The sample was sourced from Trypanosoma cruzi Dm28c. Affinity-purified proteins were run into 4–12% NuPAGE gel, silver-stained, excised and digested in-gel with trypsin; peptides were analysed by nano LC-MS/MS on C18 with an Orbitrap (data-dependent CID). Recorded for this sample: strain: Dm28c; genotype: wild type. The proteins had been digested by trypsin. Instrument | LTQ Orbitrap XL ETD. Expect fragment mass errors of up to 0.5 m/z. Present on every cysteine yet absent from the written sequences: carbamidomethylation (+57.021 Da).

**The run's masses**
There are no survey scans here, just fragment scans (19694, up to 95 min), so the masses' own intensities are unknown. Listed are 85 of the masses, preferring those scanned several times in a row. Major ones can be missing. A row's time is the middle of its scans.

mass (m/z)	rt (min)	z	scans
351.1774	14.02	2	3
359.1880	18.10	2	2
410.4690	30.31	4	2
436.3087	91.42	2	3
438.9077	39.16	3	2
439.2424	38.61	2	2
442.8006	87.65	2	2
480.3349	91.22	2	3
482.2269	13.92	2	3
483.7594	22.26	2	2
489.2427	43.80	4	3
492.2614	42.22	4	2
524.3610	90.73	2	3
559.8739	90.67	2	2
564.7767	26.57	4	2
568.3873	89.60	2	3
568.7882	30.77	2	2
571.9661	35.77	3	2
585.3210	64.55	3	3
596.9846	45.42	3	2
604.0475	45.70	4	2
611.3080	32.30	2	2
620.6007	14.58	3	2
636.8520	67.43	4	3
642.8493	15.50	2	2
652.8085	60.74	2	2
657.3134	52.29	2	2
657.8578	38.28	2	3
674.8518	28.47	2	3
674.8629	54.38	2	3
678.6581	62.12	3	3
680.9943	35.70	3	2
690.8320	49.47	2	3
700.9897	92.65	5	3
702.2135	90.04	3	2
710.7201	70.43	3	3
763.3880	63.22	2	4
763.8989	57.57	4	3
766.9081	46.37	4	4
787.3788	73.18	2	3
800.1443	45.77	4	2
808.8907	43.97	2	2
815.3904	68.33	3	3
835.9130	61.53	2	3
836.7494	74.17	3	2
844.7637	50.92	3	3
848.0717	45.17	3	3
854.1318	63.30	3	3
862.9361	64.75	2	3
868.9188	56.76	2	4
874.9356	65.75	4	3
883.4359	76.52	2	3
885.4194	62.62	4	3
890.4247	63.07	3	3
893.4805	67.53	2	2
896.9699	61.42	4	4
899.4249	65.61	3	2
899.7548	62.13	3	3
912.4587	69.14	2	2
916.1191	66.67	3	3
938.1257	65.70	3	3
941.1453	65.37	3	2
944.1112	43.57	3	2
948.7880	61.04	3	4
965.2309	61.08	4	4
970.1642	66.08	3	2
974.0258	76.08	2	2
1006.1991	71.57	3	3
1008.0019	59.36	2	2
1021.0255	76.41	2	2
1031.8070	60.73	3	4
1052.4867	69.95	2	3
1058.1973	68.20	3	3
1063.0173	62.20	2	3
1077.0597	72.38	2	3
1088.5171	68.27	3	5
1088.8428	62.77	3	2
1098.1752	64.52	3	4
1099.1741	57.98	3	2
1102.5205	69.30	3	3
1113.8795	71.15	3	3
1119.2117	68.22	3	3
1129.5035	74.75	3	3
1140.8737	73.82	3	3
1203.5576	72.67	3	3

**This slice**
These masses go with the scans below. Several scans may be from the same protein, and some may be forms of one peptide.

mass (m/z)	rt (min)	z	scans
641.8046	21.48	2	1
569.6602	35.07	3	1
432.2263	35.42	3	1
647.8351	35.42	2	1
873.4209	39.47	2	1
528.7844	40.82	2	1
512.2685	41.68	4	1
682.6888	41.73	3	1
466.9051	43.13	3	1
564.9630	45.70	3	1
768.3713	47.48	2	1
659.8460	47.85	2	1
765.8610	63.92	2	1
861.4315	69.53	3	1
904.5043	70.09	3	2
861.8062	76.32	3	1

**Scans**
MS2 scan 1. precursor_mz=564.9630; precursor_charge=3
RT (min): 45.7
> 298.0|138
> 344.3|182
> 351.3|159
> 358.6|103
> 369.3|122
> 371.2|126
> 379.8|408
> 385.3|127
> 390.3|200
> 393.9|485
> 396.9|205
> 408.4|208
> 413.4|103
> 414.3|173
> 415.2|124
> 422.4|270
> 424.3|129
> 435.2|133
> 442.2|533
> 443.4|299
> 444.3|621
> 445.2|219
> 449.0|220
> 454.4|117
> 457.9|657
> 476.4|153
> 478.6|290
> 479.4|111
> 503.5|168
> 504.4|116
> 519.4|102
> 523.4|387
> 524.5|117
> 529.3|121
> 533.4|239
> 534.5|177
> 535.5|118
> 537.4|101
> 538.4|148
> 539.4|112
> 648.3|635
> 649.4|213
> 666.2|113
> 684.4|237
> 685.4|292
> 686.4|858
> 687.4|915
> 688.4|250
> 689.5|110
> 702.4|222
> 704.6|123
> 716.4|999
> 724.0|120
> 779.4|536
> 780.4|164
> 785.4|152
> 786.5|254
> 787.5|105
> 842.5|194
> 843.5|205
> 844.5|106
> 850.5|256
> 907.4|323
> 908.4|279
Fragment assignments: 533.4 y5, 648.3 y6 +D, 779.4 y7 +M, 850.5 y8 +A, 907.4 y9 +G, 454.4 y9++, 687.4 b6, 344.3 b6++, 393.9 b7++ +V, 843.5 b8 +G, 422.4 b8++, 457.9 b9++ +A, 523.4 b10++ +M, 649.4 y6 isotope, 688.4 b6 isotope, 780.4 y7 isotope, 844.5 b8 isotope
Suggested sequence: GYRVPNVGAMDSVVTK - 90%
Source protein: Succinate dehydrogenase flavoprotein subunit (TCDM_04262, V5BR79)

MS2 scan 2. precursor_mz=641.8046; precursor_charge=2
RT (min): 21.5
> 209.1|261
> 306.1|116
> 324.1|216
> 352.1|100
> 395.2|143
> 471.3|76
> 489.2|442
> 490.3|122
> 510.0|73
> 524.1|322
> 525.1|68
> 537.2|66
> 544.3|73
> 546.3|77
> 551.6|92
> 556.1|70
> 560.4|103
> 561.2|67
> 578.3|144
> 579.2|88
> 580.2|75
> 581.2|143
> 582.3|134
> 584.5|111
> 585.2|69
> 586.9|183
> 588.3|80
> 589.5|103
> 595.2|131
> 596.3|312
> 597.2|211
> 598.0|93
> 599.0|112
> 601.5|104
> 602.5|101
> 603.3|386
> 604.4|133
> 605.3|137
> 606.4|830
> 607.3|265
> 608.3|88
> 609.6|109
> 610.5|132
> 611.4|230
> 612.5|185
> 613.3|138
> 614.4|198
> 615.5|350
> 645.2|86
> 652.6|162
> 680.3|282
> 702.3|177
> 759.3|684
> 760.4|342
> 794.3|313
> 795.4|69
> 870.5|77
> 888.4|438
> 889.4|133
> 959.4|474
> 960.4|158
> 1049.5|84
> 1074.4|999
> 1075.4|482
Fragment assignments: 489.2 y5, 603.3 y6 +N, 702.3 y7 +V, 759.3 y8 +G, 888.4 y9 +E, 959.4 y10 +A, 1074.4 y11 +D, 606.4 y12++ +H, 209.1 b2 +AH, 324.1 b3 +D, 395.2 b4 +A, 524.1 b5 +E, 581.2 b6 +G, 680.3 b7 +V, 794.3 b8 +N, 1049.5 b11 +PSA, 585.2 y6-H2O, 870.5 y9-H2O, 306.1 b3-H2O, 490.3 y5 isotope, 525.1 b5 isotope, 604.4 y6 isotope, 760.4 y8 isotope, 795.4 b8 isotope, 889.4 y9 isotope, 1075.4 y11 isotope
Suggested sequence: AHDAEGVNPSASK - 99%
Source protein: Succinate dehydrogenase flavoprotein subunit (TCDM_04262, V5BR79)

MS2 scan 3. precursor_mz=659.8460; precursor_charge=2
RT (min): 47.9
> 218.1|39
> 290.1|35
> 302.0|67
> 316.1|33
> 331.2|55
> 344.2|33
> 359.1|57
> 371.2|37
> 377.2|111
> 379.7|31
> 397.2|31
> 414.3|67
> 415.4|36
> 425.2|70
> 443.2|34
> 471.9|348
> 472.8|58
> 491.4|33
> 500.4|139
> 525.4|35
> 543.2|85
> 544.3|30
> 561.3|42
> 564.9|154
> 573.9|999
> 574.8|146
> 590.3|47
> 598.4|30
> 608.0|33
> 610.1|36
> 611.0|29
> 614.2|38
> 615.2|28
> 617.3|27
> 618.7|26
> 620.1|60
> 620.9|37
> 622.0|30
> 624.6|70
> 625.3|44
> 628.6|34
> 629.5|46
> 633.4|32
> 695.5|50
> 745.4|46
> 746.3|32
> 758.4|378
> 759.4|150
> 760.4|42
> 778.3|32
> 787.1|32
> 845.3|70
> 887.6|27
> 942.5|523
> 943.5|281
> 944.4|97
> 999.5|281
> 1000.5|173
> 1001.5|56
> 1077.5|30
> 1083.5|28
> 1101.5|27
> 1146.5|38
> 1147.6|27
Fragment assignments: 218.1 y2 +AK, 331.2 y3 +L, 590.3 y5 +CV, 758.4 y7 +PA, 379.7 y7++, 845.3 y8 +S, 942.5 y9 +P, 471.9 y9++, 999.5 y10 +G, 500.4 y10++, 1146.5 y11 +F, 573.9 y11++, 377.2 b4, 561.3 b6 +PS, 1101.5 b11, 564.9 y11-H2O++, 359.1 b4-H2O, 543.2 b6-H2O, 1083.5 b11-H2O, 544.3 b6-H2O isotope, 759.4 y7 isotope, 943.5 y9 isotope, 1000.5 y10 isotope, 1147.6 y11 isotope
Suggested sequence: ATFGPSPACVLAK - 99%
Source protein: Succinate dehydrogenase flavoprotein subunit (TCDM_04262, V5BR79)

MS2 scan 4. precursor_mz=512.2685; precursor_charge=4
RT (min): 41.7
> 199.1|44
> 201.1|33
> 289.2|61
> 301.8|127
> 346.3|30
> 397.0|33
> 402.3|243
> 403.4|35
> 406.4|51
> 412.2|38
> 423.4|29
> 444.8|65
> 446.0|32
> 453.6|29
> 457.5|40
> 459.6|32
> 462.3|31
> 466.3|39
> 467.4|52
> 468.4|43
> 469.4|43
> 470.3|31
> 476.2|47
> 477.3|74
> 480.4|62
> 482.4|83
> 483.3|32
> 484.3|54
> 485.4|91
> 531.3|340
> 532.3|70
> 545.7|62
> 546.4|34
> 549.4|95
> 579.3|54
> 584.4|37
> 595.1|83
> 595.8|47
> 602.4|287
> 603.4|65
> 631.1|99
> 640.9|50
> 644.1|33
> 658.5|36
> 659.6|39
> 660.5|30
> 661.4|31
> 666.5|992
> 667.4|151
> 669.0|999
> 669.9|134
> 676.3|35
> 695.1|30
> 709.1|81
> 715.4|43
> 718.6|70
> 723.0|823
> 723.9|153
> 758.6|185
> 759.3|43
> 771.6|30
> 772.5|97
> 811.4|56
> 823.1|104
Fragment assignments: 289.2 y2 +NR, 402.3 y3 +I, 531.3 y4 +E, 602.4 y5 +A, 301.8 y5++, 715.4 y6 +I, 595.1 b11++, 631.1 b12++ +A, 666.5 b13++ +A, 723.0 b14++ +I, 758.6 b15++ +A, 823.1 b16++ +E, 549.4 b16+++, 482.4 b9++ or b14+++, 403.4 y3 isotope, 532.3 y4 isotope, 603.4 y5 isotope
Suggested sequence: AALYVHHGNPEAAIAEINR - 99%
Source protein: Succinate dehydrogenase flavoprotein subunit (TCDM_04262, V5BR79)

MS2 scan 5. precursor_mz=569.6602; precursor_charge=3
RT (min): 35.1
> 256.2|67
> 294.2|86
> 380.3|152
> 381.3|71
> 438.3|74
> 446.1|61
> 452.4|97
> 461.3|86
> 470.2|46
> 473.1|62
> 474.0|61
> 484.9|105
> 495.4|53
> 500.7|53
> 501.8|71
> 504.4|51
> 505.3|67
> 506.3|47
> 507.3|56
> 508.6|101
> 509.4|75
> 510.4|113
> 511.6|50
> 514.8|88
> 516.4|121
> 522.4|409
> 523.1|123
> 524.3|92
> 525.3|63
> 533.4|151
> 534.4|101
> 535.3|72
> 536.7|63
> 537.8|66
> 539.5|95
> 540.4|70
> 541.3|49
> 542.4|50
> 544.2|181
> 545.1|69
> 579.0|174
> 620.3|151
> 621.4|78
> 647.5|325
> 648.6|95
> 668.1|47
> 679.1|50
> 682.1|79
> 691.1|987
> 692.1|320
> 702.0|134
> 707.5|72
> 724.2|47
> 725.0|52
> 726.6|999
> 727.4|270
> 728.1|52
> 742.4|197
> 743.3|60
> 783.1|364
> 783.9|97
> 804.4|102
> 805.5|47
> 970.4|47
Fragment assignments: 446.1 y4, 620.3 y6 +SS, 500.7 y10++, 647.5 y12++ +HR, 726.6 y14++ +AS, 484.9 y14+++, 783.1 y15++ +L, 522.4 y15+++, 256.2 b3 +AAL, 707.5 b7, 508.6 b10++ +PVL, 544.2 b11++ +A, 452.4 y9++ or b9++, 579.0 y11++ or b12-H2O++, 691.1 y13++ or y7, 804.4 y8 or b8, 621.4 y6 isotope
Suggested sequence: AALASHRPVLASSISAR - 99%
Source protein: Succinate dehydrogenase flavoprotein subunit (TCDM_04262, V5BR79)

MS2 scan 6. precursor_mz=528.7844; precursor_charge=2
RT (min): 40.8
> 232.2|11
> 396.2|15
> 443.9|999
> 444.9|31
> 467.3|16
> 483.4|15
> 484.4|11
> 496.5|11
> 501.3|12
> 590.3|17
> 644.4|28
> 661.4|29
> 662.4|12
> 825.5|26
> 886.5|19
Fragment assignments: 232.2 y2 +GR, 661.4 y6, 443.9 y9++ +PGA, 396.2 b5, 467.3 b6 +A, 825.5 b9 +CVV, 644.4 y6-NH3, 662.4 y6 isotope
Suggested sequence: GLPGAACVVGR - 90%
Source protein: Succinate dehydrogenase flavoprotein subunit (TCDM_04262, V5BR79)

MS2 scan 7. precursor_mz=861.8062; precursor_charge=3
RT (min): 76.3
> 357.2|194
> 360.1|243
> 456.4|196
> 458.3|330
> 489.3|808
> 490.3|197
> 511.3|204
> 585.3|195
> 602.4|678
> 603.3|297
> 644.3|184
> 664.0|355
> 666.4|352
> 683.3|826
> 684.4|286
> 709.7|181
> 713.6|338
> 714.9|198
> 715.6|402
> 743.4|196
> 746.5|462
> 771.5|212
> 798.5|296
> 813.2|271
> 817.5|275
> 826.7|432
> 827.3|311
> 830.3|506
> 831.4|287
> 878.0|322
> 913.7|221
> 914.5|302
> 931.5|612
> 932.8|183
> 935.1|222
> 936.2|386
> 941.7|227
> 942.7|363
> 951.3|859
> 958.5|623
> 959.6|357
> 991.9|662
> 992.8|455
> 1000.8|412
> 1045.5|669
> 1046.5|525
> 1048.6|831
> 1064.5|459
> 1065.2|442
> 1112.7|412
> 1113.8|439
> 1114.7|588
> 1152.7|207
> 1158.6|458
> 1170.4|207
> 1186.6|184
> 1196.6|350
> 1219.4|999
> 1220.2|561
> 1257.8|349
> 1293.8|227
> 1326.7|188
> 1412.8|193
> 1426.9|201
Fragment assignments: 360.1 y3 +NVK, 489.3 y4 +E, 602.4 y5 +L, 715.6 y6 +L, 958.5 y8 +NE, 1045.5 y9 +S, 1158.6 y10 +I, 1257.8 y11 +V, 714.9 y13++ +AV, 827.3 y15++ +PQ, 951.3 y17++ +FT, 1000.8 y18++ +V, 1064.5 y19++ +Q, 357.2 b3 +NEI, 456.4 b4 +V, 683.3 b6 +QV, 830.3 b7 +F, 931.5 b8 +T, 1326.7 b12, 664.0 b12++, 713.6 b13++ +V, 935.1 b17++, 1112.7 b20++ +LLE, 1219.4 b22++ +NV, 585.3 y5-NH3, 490.3 y4 isotope, 603.3 y5 isotope, 684.4 b6 isotope, 831.4 b7 isotope, 959.6 y8 isotope, 1046.5 y9 isotope
Suggested sequence: NEIVQVFTPQAVVISNELLENVK - 99%
Source protein: Succinate dehydrogenase flavoprotein subunit (TCDM_04262, V5BR79)

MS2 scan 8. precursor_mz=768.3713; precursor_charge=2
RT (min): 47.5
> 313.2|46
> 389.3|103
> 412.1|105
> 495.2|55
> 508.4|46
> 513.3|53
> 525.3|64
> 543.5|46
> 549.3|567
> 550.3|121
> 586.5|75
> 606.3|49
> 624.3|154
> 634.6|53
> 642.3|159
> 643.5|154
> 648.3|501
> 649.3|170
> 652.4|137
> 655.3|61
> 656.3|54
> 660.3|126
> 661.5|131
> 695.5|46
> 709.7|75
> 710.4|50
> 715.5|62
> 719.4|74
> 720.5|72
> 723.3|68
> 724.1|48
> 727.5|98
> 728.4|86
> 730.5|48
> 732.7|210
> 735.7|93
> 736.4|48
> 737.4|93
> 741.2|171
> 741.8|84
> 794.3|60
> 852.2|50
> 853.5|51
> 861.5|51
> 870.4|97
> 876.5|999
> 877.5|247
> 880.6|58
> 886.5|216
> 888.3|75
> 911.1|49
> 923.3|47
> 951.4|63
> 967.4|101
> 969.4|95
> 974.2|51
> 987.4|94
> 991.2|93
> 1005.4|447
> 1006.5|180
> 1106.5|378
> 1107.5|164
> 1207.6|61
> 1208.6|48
Fragment assignments: 389.3 y3 +TLR, 549.3 y4 +C, 648.3 y5 +V, 876.5 y7 +LD, 1005.4 y8 +E, 1106.5 y9 +T, 1207.6 y10 +T, 661.5 y12++ +GG, 660.3 b7, 888.3 b9 +LD, 987.4 b10 +V, 652.4 y12-H2O++, 412.1 b5-H2O, 513.3 b6-H2O, 642.3 b7-H2O, 870.4 b9-H2O, 969.4 b10-H2O, 550.3 y4 isotope, 649.3 y5 isotope, 877.5 y7 isotope, 1006.5 y8 isotope, 1107.5 y9 isotope, 1208.6 y10 isotope
Suggested sequence: VDGGTTELDVCTLR - 99%
Source protein: Succinate dehydrogenase flavoprotein subunit (TCDM_04262, V5BR79)

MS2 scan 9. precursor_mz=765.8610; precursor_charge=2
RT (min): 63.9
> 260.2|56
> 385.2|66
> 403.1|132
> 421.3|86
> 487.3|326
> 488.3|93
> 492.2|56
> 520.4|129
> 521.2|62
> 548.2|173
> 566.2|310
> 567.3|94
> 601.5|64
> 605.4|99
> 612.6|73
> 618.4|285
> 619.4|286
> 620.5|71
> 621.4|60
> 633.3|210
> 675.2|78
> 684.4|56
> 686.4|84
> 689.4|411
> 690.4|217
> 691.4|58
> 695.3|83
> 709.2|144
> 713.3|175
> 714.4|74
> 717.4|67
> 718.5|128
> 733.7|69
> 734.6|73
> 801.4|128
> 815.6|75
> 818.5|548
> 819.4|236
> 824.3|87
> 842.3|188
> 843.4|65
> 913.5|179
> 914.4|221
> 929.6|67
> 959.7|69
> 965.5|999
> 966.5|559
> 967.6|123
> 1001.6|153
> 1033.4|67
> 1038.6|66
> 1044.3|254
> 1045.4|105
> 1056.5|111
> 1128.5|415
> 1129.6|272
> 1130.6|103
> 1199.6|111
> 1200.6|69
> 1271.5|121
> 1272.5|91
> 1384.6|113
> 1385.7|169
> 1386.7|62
Fragment assignments: 260.2 y2 +LK, 487.3 y4 +NI, 618.4 y5 +M, 689.4 y6 +A, 818.5 y7 +E, 965.5 y8 +F, 1128.5 y9 +Y, 1199.6 y10 +A, 403.1 b4, 566.2 b5 +Y, 713.3 b6 +F, 842.3 b7 +E, 913.5 b8 +A, 1044.3 b9 +M, 1271.5 b11 +NI, 1384.6 b12 +L, 601.5 y5-NH3, 801.4 y7-NH3, 385.2 b4-H2O, 548.2 b5-H2O, 695.3 b6-H2O, 824.3 b7-H2O, 488.3 y4 isotope, 567.3 b5 isotope, 690.4 y6 isotope, 714.4 b6 isotope, 819.4 y7 isotope, 843.4 b7 isotope, 966.5 y8 isotope, 1045.4 b9 isotope, 1129.6 y9 isotope, 1200.6 y10 isotope, 1272.5 b11 isotope
Suggested sequence: SDEAYFEAMNILK - 99%
Source protein: Succinate dehydrogenase flavoprotein subunit (TCDM_04262, V5BR79)

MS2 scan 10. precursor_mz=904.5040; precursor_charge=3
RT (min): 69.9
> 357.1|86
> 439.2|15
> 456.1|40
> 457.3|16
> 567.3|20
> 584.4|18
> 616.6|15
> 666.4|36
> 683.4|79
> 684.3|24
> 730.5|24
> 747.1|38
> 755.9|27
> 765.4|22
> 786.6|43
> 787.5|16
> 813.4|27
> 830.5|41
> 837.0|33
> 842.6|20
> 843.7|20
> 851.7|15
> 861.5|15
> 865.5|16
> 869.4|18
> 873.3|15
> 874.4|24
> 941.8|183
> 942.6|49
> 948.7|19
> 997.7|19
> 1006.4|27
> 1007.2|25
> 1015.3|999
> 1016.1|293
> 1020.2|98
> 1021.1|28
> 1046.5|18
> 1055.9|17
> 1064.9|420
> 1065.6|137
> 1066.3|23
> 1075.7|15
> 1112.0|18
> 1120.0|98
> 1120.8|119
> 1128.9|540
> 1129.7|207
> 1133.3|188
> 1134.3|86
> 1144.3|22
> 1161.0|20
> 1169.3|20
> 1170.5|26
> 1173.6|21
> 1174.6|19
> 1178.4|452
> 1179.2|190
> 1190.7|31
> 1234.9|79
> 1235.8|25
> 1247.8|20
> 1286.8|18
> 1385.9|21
Compared with scan 7, the neutral mass is about 128.09 Da heavier. Shared peaks include scan 7's b3, b4, b6 and b7. Moved by the same mass, divided by the ion's charge: scan 7's y5 to 730.5 (y6 here), y9 to 1173.6 (y10 here), y11 to 1385.9 (y12 here), y17++ to 1015.3 (y18++ here), y18++ to 1064.9 (y19++ here).
Fragment assignments: 730.5 y6, 1173.6 y10, 1385.9 y12 +VI, 842.6 y15++ +QAV, 941.8 y17++ +TP, 1015.3 y18++ +F, 1064.9 y19++ +V, 1128.9 y20++ +Q, 1178.4 y21++ +V, 1234.9 y22++ +I, 357.1 b3 +NEI, 456.1 b4 +V, 683.4 b6 +QV, 830.5 b7 +F, 567.3 b5-NH3, 666.4 b6-NH3, 1120.0 y20-H2O++ or y20-NH3++, 457.3 b4 isotope, 684.3 b6 isotope, 1174.6 y10 isotope
Suggested sequence: NEIVQVFTPQAVVISNELLENVKK - 99%
Source protein: Succinate dehydrogenase flavoprotein subunit (TCDM_04262, V5BR79)

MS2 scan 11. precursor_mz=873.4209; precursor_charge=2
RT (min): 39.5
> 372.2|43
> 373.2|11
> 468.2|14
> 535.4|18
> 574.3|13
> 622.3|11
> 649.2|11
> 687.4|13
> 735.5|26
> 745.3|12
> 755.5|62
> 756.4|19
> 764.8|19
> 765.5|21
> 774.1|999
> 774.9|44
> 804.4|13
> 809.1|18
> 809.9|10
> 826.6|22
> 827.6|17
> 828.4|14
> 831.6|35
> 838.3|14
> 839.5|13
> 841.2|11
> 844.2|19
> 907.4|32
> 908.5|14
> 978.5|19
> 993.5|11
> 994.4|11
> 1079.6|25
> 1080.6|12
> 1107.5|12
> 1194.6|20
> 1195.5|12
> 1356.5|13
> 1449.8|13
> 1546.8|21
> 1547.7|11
Fragment assignments: 372.2 y3 +PQK, 622.3 y5 +SY, 735.5 y6 +L, 907.4 y8 +GD, 1079.6 y10 +TA, 1546.8 y15, 774.1 y15++, 373.2 y3 isotope, 908.5 y8 isotope, 1080.6 y10 isotope, 1547.7 y15 isotope
Suggested sequence: QAPPSADTAGDLSYPQK - 99%
Source protein: Succinate dehydrogenase flavoprotein subunit (TCDM_04262, V5BR79)

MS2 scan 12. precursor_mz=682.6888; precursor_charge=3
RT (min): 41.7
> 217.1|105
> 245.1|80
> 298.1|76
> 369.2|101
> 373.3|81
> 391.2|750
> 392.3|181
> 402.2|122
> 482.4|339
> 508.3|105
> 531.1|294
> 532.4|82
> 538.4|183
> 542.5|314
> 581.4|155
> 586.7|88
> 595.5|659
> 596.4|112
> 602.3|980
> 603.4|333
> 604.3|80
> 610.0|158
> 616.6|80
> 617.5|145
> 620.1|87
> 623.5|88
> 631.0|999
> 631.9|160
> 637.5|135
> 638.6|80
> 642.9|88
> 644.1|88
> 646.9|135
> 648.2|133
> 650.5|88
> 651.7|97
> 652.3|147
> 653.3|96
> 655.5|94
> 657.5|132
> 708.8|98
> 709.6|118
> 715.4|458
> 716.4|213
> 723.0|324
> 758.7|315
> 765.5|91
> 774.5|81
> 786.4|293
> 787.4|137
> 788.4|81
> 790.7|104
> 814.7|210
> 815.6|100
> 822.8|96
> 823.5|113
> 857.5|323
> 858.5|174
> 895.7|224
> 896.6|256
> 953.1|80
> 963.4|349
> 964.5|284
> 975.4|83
Same neutral mass as scan 4, at another charge and at about the same time. The peaks in common include that scan's b11++, b12++, b14++, b15++, y3, y5 and y6.
Fragment assignments: 402.2 y3 +INR, 602.3 y5 +AE, 715.4 y6 +I, 786.4 y7 +A, 857.5 y8 +A, 542.5 y10++ +PE, 814.7 y15++, 963.4 b9, 482.4 b9++, 595.5 b11++ +PE, 631.0 b12++ +A, 723.0 b14++ +AI, 758.7 b15++ +A, 657.5 b13-H2O++, 391.2 a4 or b11-H2O+++, 531.1 y4 or b10++, 603.4 y5 isotope, 716.4 y6 isotope, 787.4 y7 isotope, 858.5 y8 isotope
Suggested sequence: AALYVHHGNPEAAIAEINR - 99%
Source protein: Succinate dehydrogenase flavoprotein subunit (TCDM_04262, V5BR79)

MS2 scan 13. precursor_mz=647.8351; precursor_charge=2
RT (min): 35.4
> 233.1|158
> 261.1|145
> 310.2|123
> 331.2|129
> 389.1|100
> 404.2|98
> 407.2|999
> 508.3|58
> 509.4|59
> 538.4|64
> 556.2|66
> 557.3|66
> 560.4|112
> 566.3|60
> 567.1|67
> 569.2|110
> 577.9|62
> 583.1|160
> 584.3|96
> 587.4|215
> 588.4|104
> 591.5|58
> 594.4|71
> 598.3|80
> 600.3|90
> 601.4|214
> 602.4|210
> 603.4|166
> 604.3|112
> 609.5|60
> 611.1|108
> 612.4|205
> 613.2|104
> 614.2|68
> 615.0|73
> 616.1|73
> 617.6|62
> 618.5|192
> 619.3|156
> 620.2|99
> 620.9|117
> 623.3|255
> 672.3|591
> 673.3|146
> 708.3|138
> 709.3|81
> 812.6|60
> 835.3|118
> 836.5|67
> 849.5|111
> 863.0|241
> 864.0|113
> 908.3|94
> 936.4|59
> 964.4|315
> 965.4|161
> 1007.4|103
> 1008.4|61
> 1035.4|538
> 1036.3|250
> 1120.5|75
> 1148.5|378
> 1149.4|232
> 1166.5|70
Fragment assignments: 331.2 y3 +ALK, 623.3 y5 +YE, 557.3 b5, 672.3 b6 +D, 835.3 b7 +Y, 964.4 b8 +E, 1035.4 b9 +A, 1148.5 b10 +L, 936.4 a8, 1007.4 a9, 1120.5 a10, 673.3 b6 isotope, 836.5 b7 isotope, 965.4 b8 isotope, 1036.3 b9 isotope, 1149.4 b10 isotope
Suggested sequence: SAIREDYEALK - 99%
Source protein: Succinate dehydrogenase flavoprotein subunit (TCDM_04262, V5BR79)

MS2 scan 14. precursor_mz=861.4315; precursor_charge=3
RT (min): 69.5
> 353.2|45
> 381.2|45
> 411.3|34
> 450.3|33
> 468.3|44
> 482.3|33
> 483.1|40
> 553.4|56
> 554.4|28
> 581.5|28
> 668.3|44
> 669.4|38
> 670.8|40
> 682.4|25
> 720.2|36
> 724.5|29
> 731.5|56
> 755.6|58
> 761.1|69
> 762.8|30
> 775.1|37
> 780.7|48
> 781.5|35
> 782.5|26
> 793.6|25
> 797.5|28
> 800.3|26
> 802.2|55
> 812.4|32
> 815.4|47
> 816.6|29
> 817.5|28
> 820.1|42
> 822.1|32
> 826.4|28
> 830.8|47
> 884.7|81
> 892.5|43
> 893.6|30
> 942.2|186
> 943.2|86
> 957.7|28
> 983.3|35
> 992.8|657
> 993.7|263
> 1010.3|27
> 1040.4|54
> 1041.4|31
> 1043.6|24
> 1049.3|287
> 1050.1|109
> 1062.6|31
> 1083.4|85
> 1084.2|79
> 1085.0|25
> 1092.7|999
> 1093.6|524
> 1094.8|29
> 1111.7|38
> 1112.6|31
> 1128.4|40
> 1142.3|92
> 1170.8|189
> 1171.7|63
Fragment assignments: 411.3 y3 +HVR, 482.3 y4 +A, 553.4 y5 +A, 668.3 y6 +D, 1111.7 y10, 755.6 y14++, 884.7 y16++ +EE, 942.2 y17++ +D, 992.8 y18++ +T, 1049.3 y19++ +L, 1092.7 y20++ +S, 1142.3 y21++ +V, 1170.8 y22++ +G, 815.4 b8, 1083.4 y20-H2O++, 381.2 b4-H2O, 554.4 y5 isotope, 1112.6 y10 isotope
Suggested sequence: ELGVSLTDEEAVEVACVLDAAHVR - 99%
Source protein: Succinate dehydrogenase flavoprotein subunit (TCDM_04262, V5BR79)

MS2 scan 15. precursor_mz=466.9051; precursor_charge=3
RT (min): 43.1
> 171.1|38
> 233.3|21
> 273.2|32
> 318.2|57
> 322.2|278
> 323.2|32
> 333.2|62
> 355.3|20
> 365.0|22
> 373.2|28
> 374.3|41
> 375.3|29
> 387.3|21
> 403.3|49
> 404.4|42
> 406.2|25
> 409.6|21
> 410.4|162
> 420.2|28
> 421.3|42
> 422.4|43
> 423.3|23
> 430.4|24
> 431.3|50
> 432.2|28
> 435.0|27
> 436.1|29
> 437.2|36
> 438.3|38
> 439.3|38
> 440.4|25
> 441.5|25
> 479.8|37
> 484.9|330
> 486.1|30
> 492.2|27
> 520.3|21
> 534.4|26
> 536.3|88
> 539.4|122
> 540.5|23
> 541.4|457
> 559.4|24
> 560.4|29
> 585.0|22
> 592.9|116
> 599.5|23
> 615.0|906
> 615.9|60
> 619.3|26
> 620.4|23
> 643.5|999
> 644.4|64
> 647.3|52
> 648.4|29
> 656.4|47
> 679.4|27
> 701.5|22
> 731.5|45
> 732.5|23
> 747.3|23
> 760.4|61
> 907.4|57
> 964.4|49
Fragment assignments: 322.2 y2 +FR, 437.2 y3 +D, 484.9 y8++, 541.4 y9++ +I, 615.0 y10++ +F, 410.4 y10+++, 643.5 y11++ +G, 171.1 b2 +LG, 318.2 b3 +F, 431.3 b4 +I, 539.4 b10++
Suggested sequence: LGFISNSDKDFR - 98%
Source protein: Succinate dehydrogenase flavoprotein subunit (TCDM_04262, V5BR79)

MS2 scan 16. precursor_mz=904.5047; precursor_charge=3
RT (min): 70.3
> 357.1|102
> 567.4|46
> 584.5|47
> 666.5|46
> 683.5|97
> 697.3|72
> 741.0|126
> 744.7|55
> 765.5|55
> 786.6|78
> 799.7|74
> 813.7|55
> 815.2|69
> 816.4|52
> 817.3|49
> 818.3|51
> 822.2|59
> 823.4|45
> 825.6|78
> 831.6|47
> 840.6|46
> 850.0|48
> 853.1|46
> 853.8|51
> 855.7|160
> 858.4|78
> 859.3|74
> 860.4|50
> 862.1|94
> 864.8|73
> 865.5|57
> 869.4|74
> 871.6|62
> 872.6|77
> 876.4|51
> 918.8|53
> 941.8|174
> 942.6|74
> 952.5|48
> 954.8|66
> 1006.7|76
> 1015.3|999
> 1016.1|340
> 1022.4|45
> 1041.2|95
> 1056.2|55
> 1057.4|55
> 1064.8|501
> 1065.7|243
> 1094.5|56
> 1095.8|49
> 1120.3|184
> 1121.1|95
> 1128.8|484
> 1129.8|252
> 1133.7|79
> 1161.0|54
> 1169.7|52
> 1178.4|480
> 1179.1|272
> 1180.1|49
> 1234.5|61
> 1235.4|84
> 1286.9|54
The same precursor as scan 10 and at about the same time. Recurring here: scan 10's b3, b6, y17++, y18++, y19++, y20++ and y21++.
Fragment assignments: 1286.9 y11, 941.8 y17++, 1015.3 y18++ +F, 1064.8 y19++ +V, 1128.8 y20++ +Q, 1178.4 y21++ +V, 357.1 b3 +NEI, 683.5 b6 +VQV, 825.6 y7-H2O
Suggested sequence: NEIVQVFTPQAVVISNELLENVKK - 90%
Source protein: Succinate dehydrogenase flavoprotein subunit (TCDM_04262, V5BR79)

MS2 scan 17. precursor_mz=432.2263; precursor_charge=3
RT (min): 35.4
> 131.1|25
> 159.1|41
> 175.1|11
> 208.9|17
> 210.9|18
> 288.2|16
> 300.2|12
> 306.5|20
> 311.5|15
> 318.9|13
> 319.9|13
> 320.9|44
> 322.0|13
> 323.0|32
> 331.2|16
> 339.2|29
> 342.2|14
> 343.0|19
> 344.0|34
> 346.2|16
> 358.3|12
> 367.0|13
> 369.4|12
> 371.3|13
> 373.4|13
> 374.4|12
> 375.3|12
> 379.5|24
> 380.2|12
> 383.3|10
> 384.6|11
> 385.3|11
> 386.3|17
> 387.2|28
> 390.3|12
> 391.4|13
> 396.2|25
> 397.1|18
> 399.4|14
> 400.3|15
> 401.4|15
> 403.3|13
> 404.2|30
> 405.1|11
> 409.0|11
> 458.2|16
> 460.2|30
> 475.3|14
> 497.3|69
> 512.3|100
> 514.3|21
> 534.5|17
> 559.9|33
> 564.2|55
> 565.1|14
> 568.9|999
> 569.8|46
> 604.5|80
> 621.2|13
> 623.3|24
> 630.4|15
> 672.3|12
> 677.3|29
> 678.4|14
Fragment assignments: 460.2 y4, 623.3 y5 +Y, 512.3 y8++ +RED, 568.9 y9++ +I, 604.5 y10++ +A, 159.1 b2 +SA
Suggested sequence: SAIREDYEALK - 99%
Source protein: Succinate dehydrogenase flavoprotein subunit (TCDM_04262, V5BR79)

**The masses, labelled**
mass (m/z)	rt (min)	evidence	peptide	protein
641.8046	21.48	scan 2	AHDAEGVNPSASK	Succinate dehydrogenase flavoprotein subunit (V5BR79)
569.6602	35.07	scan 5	AALASHRPVLASSISAR	Succinate dehydrogenase flavoprotein subunit (V5BR79)
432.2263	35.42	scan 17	SAIREDYEALK	Succinate dehydrogenase flavoprotein subunit (V5BR79)
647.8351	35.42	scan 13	SAIREDYEALK	Succinate dehydrogenase flavoprotein subunit (V5BR79)
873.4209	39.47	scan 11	QAPPSADTAGDLSYPQK	Succinate dehydrogenase flavoprotein subunit (V5BR79)
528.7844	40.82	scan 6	GLPGAACVVGR	Succinate dehydrogenase flavoprotein subunit (V5BR79)
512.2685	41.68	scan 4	AALYVHHGNPEAAIAEINR	Succinate dehydrogenase flavoprotein subunit (V5BR79)
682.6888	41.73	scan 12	AALYVHHGNPEAAIAEINR	Succinate dehydrogenase flavoprotein subunit (V5BR79)
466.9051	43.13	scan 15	LGFISNSDKDFR	Succinate dehydrogenase flavoprotein subunit (V5BR79)
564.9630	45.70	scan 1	GYRVPNVGAMDSVVTK	Succinate dehydrogenase flavoprotein subunit (V5BR79)
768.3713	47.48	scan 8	VDGGTTELDVCTLR	Succinate dehydrogenase flavoprotein subunit (V5BR79)
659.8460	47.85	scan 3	ATFGPSPACVLAK	Succinate dehydrogenase flavoprotein subunit (V5BR79)
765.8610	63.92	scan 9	SDEAYFEAMNILK	Succinate dehydrogenase flavoprotein subunit (V5BR79)
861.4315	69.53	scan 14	ELGVSLTDEEAVEVACVLDAAHVR	Succinate dehydrogenase flavoprotein subunit (V5BR79)
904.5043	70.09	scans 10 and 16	NEIVQVFTPQAVVISNELLENVKK	Succinate dehydrogenase flavoprotein subunit (V5BR79)
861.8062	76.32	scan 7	NEIVQVFTPQAVVISNELLENVK	Succinate dehydrogenase flavoprotein subunit (V5BR79)

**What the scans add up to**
- Scans 1, 2, 3, 4, 5, 6, 7, 8, 9, 10, 11, 12, 13, 14, 15, 16 and 17: 14 peptides of Succinate dehydrogenase flavoprotein subunit (TCDM_04262, V5BR79). These scans cover residues 10-26, 37-52, 57-86, 121-145, 217-229, 254-277, 303-326, 357-399 and 462-473 of its 486 residues.